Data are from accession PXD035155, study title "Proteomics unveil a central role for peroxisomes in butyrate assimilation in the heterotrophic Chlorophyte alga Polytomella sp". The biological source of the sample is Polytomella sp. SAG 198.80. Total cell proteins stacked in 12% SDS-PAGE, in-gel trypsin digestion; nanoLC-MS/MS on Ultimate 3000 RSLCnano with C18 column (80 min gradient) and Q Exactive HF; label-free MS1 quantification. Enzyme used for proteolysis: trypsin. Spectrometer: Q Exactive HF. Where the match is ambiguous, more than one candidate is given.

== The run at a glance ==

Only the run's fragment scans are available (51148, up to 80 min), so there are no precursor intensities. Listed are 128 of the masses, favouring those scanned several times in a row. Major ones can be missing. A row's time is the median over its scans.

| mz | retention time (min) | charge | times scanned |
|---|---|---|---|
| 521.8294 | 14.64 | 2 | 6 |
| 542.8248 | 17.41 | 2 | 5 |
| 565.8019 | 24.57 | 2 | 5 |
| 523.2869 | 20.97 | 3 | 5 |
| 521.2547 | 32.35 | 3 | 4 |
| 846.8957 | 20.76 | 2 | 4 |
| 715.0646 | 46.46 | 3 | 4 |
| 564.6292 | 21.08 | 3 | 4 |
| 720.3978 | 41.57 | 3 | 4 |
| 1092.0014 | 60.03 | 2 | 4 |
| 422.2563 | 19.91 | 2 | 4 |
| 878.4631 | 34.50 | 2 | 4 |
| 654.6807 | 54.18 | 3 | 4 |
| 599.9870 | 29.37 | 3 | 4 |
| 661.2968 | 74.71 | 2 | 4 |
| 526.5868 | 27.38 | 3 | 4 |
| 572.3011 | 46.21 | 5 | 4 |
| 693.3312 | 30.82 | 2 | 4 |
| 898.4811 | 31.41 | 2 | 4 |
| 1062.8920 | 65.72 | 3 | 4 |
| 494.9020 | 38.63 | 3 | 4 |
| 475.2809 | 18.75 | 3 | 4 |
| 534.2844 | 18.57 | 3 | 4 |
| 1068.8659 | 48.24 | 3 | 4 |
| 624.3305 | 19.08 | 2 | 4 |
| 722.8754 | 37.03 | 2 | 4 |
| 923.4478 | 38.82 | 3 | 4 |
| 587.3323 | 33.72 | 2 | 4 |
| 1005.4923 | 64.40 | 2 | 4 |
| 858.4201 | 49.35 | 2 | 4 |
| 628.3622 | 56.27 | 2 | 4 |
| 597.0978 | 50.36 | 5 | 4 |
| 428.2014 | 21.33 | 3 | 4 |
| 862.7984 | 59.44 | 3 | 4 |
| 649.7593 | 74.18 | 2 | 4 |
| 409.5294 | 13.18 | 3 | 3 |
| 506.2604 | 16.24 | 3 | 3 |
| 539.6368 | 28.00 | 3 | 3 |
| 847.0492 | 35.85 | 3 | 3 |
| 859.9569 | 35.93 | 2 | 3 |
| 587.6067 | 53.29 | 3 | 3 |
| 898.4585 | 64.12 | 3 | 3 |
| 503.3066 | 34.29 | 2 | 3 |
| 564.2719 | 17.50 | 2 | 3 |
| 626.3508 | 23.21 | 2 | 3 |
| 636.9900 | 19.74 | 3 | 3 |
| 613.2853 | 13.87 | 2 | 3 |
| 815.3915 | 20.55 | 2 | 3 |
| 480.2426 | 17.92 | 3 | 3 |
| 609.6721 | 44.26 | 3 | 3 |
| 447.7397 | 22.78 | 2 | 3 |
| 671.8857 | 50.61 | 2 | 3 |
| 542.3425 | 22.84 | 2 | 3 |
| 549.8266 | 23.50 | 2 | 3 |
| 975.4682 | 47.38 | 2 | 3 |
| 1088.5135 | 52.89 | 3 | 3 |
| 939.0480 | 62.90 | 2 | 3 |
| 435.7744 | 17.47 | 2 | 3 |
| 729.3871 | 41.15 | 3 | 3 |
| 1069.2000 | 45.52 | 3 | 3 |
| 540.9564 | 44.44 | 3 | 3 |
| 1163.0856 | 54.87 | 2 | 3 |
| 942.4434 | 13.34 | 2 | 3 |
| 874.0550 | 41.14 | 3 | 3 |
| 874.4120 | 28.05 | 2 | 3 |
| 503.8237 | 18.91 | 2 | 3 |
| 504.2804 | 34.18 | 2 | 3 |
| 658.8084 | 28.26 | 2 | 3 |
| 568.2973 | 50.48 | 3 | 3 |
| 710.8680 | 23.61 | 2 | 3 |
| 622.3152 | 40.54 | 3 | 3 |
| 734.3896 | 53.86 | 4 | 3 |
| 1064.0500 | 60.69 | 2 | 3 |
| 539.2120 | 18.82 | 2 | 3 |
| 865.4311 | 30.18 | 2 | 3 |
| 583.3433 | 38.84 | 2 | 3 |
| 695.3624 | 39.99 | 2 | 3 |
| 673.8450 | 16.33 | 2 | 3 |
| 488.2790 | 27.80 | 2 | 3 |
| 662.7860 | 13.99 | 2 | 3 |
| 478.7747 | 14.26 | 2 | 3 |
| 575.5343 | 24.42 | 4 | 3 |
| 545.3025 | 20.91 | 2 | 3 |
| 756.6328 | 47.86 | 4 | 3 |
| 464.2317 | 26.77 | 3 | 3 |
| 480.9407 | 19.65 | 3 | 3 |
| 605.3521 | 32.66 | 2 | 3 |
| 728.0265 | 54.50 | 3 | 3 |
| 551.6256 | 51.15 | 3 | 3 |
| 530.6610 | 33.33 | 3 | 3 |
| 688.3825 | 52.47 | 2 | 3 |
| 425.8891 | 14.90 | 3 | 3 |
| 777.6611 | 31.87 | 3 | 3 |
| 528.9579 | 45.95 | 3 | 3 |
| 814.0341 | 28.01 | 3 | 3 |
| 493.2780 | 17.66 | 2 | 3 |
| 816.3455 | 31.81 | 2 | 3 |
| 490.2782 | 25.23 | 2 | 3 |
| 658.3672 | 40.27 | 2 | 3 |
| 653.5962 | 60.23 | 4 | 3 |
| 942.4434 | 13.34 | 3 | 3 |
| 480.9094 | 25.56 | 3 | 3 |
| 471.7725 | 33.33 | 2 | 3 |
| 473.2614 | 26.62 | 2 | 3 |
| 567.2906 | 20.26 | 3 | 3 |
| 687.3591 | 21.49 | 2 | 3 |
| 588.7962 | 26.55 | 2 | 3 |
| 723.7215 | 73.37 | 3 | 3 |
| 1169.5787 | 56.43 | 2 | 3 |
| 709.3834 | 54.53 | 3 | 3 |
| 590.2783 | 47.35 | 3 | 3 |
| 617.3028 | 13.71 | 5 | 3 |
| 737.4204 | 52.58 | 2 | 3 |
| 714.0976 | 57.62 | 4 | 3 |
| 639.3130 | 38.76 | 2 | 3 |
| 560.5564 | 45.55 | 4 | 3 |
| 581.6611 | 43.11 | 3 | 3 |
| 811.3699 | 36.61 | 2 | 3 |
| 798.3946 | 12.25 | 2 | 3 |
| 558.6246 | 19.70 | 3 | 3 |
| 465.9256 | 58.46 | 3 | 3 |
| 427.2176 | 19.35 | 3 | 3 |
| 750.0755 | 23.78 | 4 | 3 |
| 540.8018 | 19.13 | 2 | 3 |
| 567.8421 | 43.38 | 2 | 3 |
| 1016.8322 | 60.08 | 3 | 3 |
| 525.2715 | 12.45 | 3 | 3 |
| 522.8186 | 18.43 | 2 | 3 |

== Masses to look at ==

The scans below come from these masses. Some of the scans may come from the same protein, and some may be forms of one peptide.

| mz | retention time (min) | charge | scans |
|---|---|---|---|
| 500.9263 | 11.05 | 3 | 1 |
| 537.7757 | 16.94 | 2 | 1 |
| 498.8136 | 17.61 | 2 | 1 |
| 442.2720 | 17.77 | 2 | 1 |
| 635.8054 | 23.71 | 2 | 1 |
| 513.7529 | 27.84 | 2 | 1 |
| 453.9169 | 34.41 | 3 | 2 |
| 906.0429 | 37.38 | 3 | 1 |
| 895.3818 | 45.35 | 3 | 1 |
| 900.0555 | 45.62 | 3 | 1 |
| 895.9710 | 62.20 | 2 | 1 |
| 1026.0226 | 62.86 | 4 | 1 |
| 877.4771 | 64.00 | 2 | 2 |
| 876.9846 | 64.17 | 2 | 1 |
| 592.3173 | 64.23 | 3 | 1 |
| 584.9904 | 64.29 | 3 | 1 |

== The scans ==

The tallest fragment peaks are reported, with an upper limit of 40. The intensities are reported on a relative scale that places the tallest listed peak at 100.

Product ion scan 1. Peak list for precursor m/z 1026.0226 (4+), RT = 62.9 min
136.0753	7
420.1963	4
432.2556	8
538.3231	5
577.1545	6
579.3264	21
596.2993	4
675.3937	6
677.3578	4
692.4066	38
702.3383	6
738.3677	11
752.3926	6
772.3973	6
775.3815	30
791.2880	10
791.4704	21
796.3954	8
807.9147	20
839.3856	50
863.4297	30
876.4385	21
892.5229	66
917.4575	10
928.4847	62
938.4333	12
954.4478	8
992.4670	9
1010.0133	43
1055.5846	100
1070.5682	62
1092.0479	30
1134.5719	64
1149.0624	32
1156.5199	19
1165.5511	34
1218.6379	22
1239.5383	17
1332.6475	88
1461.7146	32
Plausible peptides:
* VKNPWPNVDAHSGVLLQYYNITEENYYTVLFAVSR with an M+1 precursor - low, 50%
* VKNPWPNVDAHSGVLLQYYN[Deamidated]ITEENYYTVLFAVSR - low, 40%
Fragment annotation, taking the likeliest candidate:
- 432.2556: y4
- 579.3264: y5
- 692.4066: y6
- 791.4704: y7
- 892.5229: y8
- 1055.5846: y9
- 1218.6379: y10
- 1461.7146: y12
- 807.9147: b15 2+
- 928.4847: b17 2+
- 1010.0133: b18 2+
- 675.3937: y6-NH3
- 136.0753: immonium Y

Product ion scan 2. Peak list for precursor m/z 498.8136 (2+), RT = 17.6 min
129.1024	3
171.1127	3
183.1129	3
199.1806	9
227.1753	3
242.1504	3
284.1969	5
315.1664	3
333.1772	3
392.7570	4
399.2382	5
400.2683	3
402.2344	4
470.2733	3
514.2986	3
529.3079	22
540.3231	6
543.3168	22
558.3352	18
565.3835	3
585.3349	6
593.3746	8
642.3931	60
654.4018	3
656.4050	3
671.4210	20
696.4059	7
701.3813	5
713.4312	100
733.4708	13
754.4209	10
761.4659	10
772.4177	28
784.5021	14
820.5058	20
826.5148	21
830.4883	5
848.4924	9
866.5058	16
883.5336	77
Plausible peptides:
* LGLAIERPK - high, 99%
Fragment annotation:
- 400.2683: y3
- 529.3079: y4
- 642.3931: y5
- 713.4312: y6
- 826.5148: y7
- 883.5336: y8
- 171.1127: b2
- 284.1969: b3
- 129.1024: y1-H2O
- 696.4059: y6-NH3
- 866.5058: y8-NH3
- 242.1504: internal-GLA
- 399.2382: internal-IER
- 470.2733: internal-AIER

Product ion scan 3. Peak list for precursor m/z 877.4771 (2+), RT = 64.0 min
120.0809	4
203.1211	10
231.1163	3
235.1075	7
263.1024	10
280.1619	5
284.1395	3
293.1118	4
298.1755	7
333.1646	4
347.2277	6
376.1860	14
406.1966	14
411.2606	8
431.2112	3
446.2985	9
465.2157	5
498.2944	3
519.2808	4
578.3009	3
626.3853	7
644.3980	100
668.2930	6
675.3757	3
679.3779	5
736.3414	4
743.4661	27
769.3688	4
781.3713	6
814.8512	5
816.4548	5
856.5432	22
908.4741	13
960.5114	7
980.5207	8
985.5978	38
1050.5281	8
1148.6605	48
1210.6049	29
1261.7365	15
Plausible peptides:
* MVN[Deamidated]FLYEIVPTVLSK - fairly high, 95%
Fragment annotation:
- 347.2277: y3
- 446.2985: y4
- 644.3980: y6
- 743.4661: y7
- 856.5432: y8
- 985.5978: y9
- 1148.6605: y10
- 1261.7365: y11
- 231.1163: b2
- 769.3688: b6
- 626.3853: y6-H2O
- 203.1211: a2
- 235.1075: internal-N[Deamidated]F-CO
- 263.1024: internal-N[Deamidated]F
- 293.1118: internal-YE
- 298.1755: internal-VPT
- 376.1860: internal-N[Deamidated]FL
- 406.1966: internal-LYE
- 411.2606: internal-IVPT
- 498.2944: internal-PTVLS
- 519.2808: internal-LYEI
- 120.0809: immonium F

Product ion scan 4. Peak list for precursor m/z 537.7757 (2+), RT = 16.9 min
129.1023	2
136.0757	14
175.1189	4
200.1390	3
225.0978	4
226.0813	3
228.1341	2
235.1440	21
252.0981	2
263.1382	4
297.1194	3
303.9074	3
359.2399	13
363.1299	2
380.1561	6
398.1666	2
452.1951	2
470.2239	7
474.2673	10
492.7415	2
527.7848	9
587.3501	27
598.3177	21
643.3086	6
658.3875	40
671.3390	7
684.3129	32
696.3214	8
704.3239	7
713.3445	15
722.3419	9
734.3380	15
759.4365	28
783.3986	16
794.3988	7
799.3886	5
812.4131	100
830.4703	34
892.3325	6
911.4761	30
Plausible peptides:
* YVVDTLASGK with a sodium ion in place of a proton (+21.982 Da); the site is not settled - low, 40%
Fragment annotation:
- 812.4131: y8
- 911.4761: y9
- 263.1382: b2
- 713.3445: b6
- 129.1023: y1-H2O
- 696.3214: y7-NH3
- 794.3988: y8-H2O
- 235.1440: a2
- 136.0757: immonium Y

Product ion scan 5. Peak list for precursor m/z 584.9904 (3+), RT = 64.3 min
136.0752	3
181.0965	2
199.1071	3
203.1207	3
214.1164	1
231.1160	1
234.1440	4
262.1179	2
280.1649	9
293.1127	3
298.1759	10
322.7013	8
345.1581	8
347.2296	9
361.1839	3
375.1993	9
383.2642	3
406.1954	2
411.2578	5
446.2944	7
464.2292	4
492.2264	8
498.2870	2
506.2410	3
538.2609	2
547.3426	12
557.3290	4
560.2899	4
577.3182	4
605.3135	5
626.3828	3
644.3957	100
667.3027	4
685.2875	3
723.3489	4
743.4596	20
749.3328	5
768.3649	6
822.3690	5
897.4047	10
Against scan 3, this peptide measures about 0.99 Da lighter. Recurring here: that scan's b2, y3, y4, y6 and y7. Moved by the same mass: that scan's b6 to 768.3649.
Plausible peptides:
* MVNFLYEIVPTVLSK - high, 99%
Fragment annotation:
- 234.1440: y2
- 347.2296: y3
- 446.2944: y4
- 547.3426: y5
- 644.3957: y6
- 322.7013: y6 2+
- 743.4596: y7
- 231.1160: b2
- 345.1581: b3
- 492.2264: b4
- 605.3135: b5
- 768.3649: b6
- 897.4047: b7
- 626.3828: y6-H2O
- 203.1207: a2
- 464.2292: a4
- 577.3182: a5
- 181.0965: internal-PT-H2O
- 199.1071: internal-PT
- 214.1164: internal-VN
- 262.1179: internal-NF
- 280.1649: internal-VPT-H2O
- 293.1127: internal-YE
- 298.1759: internal-VPT
- 361.1839: internal-VNF
- 375.1993: internal-NFL
- 406.1954: internal-LYE
- 411.2578: internal-IVPT
- 498.2870: internal-PTVLS
- 538.2609: internal-NFLY
- 136.0752: immonium Y

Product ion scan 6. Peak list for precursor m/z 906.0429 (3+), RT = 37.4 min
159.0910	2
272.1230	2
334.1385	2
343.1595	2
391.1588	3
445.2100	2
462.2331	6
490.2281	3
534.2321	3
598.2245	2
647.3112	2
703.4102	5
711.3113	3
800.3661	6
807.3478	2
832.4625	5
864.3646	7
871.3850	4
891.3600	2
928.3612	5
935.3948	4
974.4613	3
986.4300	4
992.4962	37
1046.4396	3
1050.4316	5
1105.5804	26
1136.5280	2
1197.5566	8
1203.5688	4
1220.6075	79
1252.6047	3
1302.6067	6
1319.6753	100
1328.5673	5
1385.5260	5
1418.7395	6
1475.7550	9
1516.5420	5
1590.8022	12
Plausible peptides:
* LDWAANLSHQMGYDDAGC[Carbamidomethyl]IEM[Oxidation]M[Oxidation]R - low, 60%
Fragment annotation:
- 598.2245: y4
- 711.3113: y5
- 928.3612: y7
- 1136.5280: b10
- 534.2321: y4-CH4SO
- 807.3478: y6-CH4SO
- 864.3646: y7-CH4SO
- 1050.4316: y9-CH4SO
- 159.0910: immonium W
Probably co-isolated: FADGVVDIC[Carbamidomethyl]QSNTILR, 2+, precursor 904.45. Ions: b3 334.1385, b4 391.1588, b5 490.2281, y6 703.4102

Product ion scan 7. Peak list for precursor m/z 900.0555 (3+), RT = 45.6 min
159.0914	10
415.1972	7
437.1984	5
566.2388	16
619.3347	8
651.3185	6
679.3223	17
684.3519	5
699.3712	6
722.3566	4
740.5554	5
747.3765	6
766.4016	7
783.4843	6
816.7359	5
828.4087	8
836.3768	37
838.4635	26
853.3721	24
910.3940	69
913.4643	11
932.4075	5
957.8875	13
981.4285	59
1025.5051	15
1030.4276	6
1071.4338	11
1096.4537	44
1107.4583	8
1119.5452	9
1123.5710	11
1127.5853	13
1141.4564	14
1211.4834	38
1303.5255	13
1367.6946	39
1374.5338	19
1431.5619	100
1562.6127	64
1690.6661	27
Plausible peptides:
* LDWAANLSHQMGYDDAGC[Propionamide]IEMMR - fairly high, 90%
Fragment annotation:
- 437.1984: y3
- 566.2388: y4
- 679.3223: y5
- 853.3721: y6
- 910.3940: y7
- 981.4285: y8
- 1096.4537: y9
- 1211.4834: y10
- 1374.5338: y11
- 1431.5619: y12
- 1562.6127: y13
- 1690.6661: y14
- 957.8875: y16 2+
- 1071.4338: y18 2+
- 415.1972: b3
- 159.0914: immonium W

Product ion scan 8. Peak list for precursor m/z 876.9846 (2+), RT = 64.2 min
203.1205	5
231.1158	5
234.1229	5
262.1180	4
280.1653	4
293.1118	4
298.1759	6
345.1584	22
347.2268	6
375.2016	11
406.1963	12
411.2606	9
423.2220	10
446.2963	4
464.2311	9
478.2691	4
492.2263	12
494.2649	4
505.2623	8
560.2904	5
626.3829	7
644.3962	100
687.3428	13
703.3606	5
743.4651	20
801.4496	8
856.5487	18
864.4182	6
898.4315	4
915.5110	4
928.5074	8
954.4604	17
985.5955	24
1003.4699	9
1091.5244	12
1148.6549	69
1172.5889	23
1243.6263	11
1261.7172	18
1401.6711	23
The same neutral mass as scan 5, at another charge and at about the same time. Shared peaks include scan 5's b2, b3, b4, y3, y4, y6 and y7.
Plausible peptides:
* MVNFLYEIVPTVLSK - high, 99%
Fragment annotation:
- 347.2268: y3
- 446.2963: y4
- 644.3962: y6
- 743.4651: y7
- 856.5487: y8
- 985.5955: y9
- 1148.6549: y10
- 231.1158: b2
- 345.1584: b3
- 492.2263: b4
- 626.3829: y6-H2O
- 203.1205: a2
- 464.2311: a4
- 234.1229: internal-NF-CO
- 262.1180: internal-NF
- 280.1653: internal-VPT-H2O
- 293.1118: internal-YE
- 298.1759: internal-VPT
- 375.2016: internal-NFL
- 406.1963: internal-LYE
- 411.2606: internal-IVPT
- 505.2623: internal-YEIV

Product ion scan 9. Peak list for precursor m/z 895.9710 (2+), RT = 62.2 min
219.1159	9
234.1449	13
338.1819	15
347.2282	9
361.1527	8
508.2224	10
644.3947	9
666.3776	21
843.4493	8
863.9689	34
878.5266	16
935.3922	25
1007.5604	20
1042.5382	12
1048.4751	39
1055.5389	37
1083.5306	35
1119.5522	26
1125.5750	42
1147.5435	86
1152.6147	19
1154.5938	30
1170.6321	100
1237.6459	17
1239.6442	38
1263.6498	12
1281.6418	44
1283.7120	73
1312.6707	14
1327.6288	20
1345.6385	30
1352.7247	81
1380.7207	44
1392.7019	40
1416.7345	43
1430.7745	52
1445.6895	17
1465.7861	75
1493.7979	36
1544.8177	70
Compared with scan 5, the neutral mass is about 37.98 Da heavier. Recurring here: scan 5's y2, y3 and y6. Moved by the same mass: that scan's b7 to 935.3922.
Plausible peptides:
* M[Oxidation]VNFLYEIVPTVLSK with a sodium ion in place of a proton (+21.982 Da) (unlocalised) - fairly high, 90%
Fragment annotation:
- 234.1449: y2
- 347.2282: y3
- 644.3947: y6
- 1007.5604: y9
- 1170.6321: y10
- 1283.7120: y11
- 1430.7745: y12
- 1544.8177: y13
- 361.1527: b3
- 508.2224: b4
- 935.3922: b7
- 1048.4751: b8
- 1147.5435: b9
- 1345.6385: b11
- 1152.6147: y10-H2O
- 1281.6418: b11-CH4SO
- 1327.6288: b11-H2O
- 1380.7207: b12-CH4SO
- 1493.7979: b13-CH4SO
- 219.1159: a2
- 1119.5522: a9
- 863.9689: p-CH4SO 2+

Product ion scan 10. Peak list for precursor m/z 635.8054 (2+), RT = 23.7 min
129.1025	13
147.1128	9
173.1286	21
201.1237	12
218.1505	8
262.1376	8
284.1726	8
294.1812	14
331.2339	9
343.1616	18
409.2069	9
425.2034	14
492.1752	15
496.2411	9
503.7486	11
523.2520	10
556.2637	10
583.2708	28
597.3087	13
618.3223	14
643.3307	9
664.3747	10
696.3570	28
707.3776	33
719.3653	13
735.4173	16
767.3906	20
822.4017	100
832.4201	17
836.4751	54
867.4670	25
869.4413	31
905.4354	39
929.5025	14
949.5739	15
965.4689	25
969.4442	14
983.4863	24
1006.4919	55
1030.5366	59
Plausible peptides:
* SLTM[Oxidation]DAM[Dioxidation]AALAK - fairly high, 85%
Fragment annotation:
- 147.1128: y1
- 218.1505: y2
- 331.2339: y3
- 707.3776: y7
- 822.4017: y8
- 969.4442: y9
- 201.1237: b2
- 129.1025: y1-H2O
- 905.4354: y9-CH4SO
- 1006.4919: y10-CH4SO
- 173.1286: a2

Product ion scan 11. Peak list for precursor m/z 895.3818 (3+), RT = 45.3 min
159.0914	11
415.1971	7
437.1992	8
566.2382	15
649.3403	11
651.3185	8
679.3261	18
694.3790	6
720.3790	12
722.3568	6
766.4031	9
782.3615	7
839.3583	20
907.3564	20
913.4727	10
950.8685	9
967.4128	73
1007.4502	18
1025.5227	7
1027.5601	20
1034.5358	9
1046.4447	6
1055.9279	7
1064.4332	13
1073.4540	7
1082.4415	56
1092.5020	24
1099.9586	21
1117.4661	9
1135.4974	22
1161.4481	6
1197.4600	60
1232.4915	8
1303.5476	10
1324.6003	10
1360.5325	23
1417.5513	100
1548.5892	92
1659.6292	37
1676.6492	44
Compared with scan 7, this peptide measures about 14.02 Da lighter. Shared peaks include that scan's b3, y3, y4 and y5. Moved by the same mass: scan 7's y6 to 839.3583, y8 to 967.4128, y9 to 1082.4415, y10 to 1197.4600, y11 to 1360.5325.
Plausible peptides:
* LDWAANLSHQMGYDDAGC[Carbamidomethyl]IEMMR - high, 99%
Fragment annotation:
- 437.1992: y3
- 566.2382: y4
- 679.3261: y5
- 839.3583: y6
- 967.4128: y8
- 1082.4415: y9
- 1197.4600: y10
- 1360.5325: y11
- 1417.5513: y12
- 1548.5892: y13
- 1676.6492: y14
- 907.3564: y15 2+
- 950.8685: y16 2+
- 1064.4332: y18 2+
- 1099.9586: y19 2+
- 415.1971: b3
- 1324.6003: b12
- 1659.6292: y14-NH3
- 1055.9279: y18-NH3 2+
- 159.0914: immonium W

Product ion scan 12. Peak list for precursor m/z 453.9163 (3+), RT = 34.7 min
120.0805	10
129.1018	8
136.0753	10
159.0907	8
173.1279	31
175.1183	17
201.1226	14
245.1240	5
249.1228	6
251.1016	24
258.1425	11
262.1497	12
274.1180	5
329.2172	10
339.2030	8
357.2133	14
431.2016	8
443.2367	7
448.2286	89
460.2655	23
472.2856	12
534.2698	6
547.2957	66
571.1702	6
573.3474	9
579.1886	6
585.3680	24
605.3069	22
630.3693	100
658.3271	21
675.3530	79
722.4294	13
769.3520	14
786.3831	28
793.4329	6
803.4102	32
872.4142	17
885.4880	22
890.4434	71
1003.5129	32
Plausible peptides:
* SLGVLSQQVWSR - high, 99%
Fragment annotation:
- 175.1183: y1
- 262.1497: y2
- 448.2286: y3
- 547.2957: y4
- 675.3530: y5
- 803.4102: y6
- 890.4434: y7
- 201.1226: b2
- 258.1425: b3
- 357.2133: b4
- 245.1240: y2-NH3
- 431.2016: y3-NH3
- 658.3271: y5-NH3
- 786.3831: y6-NH3
- 339.2030: b4-H2O
- 173.1279: a2
- 329.2172: a4
- 274.1180: internal-WS
- 159.0907: immonium W
Probably co-isolated: FEVVYHLLSPR, 3+, precursor 453.92. Ions: y4 472.2856, y5 585.3680, y6 722.4294, y7 885.4880

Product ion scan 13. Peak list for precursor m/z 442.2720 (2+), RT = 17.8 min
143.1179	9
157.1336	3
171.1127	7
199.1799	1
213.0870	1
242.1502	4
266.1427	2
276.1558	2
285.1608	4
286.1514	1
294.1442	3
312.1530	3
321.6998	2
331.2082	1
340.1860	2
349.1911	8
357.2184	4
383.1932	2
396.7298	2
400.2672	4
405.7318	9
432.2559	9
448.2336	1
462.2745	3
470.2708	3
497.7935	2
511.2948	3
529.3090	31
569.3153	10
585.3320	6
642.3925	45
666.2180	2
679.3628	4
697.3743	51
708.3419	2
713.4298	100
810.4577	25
Relative to scan 2, the neutral mass is about 113.08 Da lighter. Shared peaks include scan 2's y3, y4, y5 and y6. Moved by the same mass: that scan's b3 to 171.1127 (b2 here).
Plausible peptides:
* GLAIERPK - fairly high, 95%
Fragment annotation:
- 400.2672: y3
- 529.3090: y4
- 642.3925: y5
- 321.6998: y5 2+
- 713.4298: y6
- 357.2184: y6 2+
- 171.1127: b2
- 242.1502: b3
- 511.2948: y4-H2O
- 143.1179: a2
- 286.1514: internal-ER
- 470.2708: internal-AIER

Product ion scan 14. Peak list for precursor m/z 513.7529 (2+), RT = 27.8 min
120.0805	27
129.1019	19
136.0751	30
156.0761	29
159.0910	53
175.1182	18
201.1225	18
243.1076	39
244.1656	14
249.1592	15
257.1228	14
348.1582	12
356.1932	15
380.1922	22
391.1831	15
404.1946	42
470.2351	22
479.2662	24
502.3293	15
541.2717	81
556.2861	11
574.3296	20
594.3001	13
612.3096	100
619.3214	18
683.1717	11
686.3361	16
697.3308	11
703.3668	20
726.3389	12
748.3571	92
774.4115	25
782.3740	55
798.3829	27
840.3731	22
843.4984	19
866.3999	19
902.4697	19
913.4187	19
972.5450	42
Plausible peptides:
* LDWAANLSH - high, 99%
Fragment annotation:
- 156.0761: y1
- 243.1076: y2
- 356.1932: y3
- 470.2351: y4
- 541.2717: y5
- 612.3096: y6
- 798.3829: y7
- 913.4187: y8
- 594.3001: y6-H2O
- 391.1831: y7-NH3 2+
- 201.1225: a2
- 257.1228: internal-AAN
- 159.0910: immonium W

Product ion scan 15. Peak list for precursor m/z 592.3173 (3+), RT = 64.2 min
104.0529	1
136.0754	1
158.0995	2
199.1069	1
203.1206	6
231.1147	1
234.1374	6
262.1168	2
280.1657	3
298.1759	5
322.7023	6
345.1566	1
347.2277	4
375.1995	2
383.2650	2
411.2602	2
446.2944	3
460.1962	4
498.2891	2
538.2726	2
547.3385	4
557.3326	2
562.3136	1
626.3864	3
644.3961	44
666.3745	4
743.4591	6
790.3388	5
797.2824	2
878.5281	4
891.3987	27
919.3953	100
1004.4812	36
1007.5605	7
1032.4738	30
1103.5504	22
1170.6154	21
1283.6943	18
Against scan 9, this peptide measures about 16.00 Da lighter. Recurring here: scan 9's y3, y6, y9, y10 and y11. Moved by the same mass: that scan's b3 to 345.1566, b7 to 919.3953, b8 to 1032.4738.
Plausible peptides:
* MVNFLYEIVPTVLSK, carrying a sodium ion in place of a proton (+21.982 Da) at an undetermined site - fairly high, 90%
Fragment annotation:
- 347.2277: y3
- 446.2944: y4
- 547.3385: y5
- 644.3961: y6
- 322.7023: y6 2+
- 743.4591: y7
- 1007.5605: y9
- 1170.6154: y10
- 1283.6943: y11
- 231.1147: b2
- 345.1566: b3
- 919.3953: b7
- 1032.4738: b8
- 626.3864: y6-H2O
- 203.1206: a2
- 891.3987: a7
- 1004.4812: a8
- 199.1069: internal-PT
- 262.1168: internal-NF
- 280.1657: internal-VPT-H2O
- 298.1759: internal-VPT
- 375.1995: internal-NFL
- 411.2602: internal-IVPT
- 498.2891: internal-PTVLS
- 104.0529: immonium M
- 136.0754: immonium Y

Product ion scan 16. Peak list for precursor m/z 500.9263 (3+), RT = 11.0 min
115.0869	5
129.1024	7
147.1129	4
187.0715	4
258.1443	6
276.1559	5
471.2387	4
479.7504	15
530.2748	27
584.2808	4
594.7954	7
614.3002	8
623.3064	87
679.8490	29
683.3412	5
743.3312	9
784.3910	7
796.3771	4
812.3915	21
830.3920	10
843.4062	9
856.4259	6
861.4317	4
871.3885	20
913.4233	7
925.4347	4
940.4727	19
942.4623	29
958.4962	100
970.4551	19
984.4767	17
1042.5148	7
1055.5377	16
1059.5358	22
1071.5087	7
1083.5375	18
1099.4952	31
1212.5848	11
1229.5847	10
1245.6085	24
Plausible peptides:
* AALGETPSRDQVEK - high, 99%
Fragment annotation:
- 147.1129: y1
- 276.1559: y2
- 958.4962: y8
- 479.7504: y8 2+
- 1059.5358: y9
- 530.2748: y9 2+
- 594.7954: y10 2+
- 1245.6085: y11
- 623.3064: y11 2+
- 679.8490: y12 2+
- 129.1024: y1-H2O
- 258.1443: y2-H2O
- 471.2387: y8-NH3 2+
- 1042.5148: y9-NH3
- 614.3002: y11-H2O 2+
- 115.0869: a2
- 187.0715: internal-GE
- 584.2808: internal-PSRDQ

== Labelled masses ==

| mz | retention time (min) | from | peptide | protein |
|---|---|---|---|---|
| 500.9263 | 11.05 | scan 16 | AALGETPSRDQVEK | Citrate synthase (A0A6U0X887) |
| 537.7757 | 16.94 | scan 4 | YVVDTLASGK + a sodium ion in place of a proton (+21.982 Da) (site open) (only a guess) | Citrate synthase (A0A6U0X887), if the peptide is right |
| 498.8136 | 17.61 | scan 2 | LGLAIERPK | Citrate synthase (A0A6U0X887) |
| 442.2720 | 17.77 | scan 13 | GLAIERPK | Citrate synthase (A0A6U0X887) |
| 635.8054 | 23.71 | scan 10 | SLTM[Oxidation]DAM[Dioxidation]AALAK | Citrate synthase (A0A6U0X887) |
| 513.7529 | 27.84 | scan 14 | LDWAANLSH | Citrate synthase (A0A6U0X887) |
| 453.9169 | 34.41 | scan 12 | SLGVLSQQVWSR | Citrate synthase (A0A6U0X887) |
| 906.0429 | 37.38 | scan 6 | LDWAANLSHQMGYDDAGC[Carbamidomethyl]IEM[Oxidation]M[Oxidation]R (uncertain) | Citrate synthase (A0A6U0X887), if the peptide is right |
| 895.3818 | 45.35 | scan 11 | LDWAANLSHQMGYDDAGC[Carbamidomethyl]IEMMR | Citrate synthase (A0A6U0X887) |
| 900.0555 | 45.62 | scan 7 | LDWAANLSHQMGYDDAGC[Propionamide]IEMMR | Citrate synthase (A0A6U0X887) |
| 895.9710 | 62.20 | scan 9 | M[Oxidation]VNFLYEIVPTVLSK, carrying a sodium ion in place of a proton (+21.982 Da) at an undetermined site | Citrate synthase (A0A6U0X887) |
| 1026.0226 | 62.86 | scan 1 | VKNPWPNVDAHSGVLLQYYNITEENYYTVLFAVSR with an M+1 precursor (uncertain) | Citrate synthase (A0A6U0X887) |
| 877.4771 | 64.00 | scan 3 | MVN[Deamidated]FLYEIVPTVLSK | Citrate synthase (A0A6U0X887) |
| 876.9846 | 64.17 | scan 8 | MVNFLYEIVPTVLSK | Citrate synthase (A0A6U0X887) |
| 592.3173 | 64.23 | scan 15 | MVNFLYEIVPTVLSK plus a sodium ion in place of a proton (+21.982 Da), site not determined | Citrate synthase (A0A6U0X887) |
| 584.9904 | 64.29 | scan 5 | MVNFLYEIVPTVLSK | Citrate synthase (A0A6U0X887) |

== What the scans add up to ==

- Scans 1, 2, 3, 5, 7, 8, 9, 10, 11, 12, 13, 14, 15 and 16: 9 peptides of Citrate synthase (PPAR00522_LOCUS15355, A0A6U0X887, Polytomella parva). These scans cover residues 235-257, 318-331, 377-391, 395-441 and 443-463 of its 463 residues. Scans 4 and 6 may belong here too.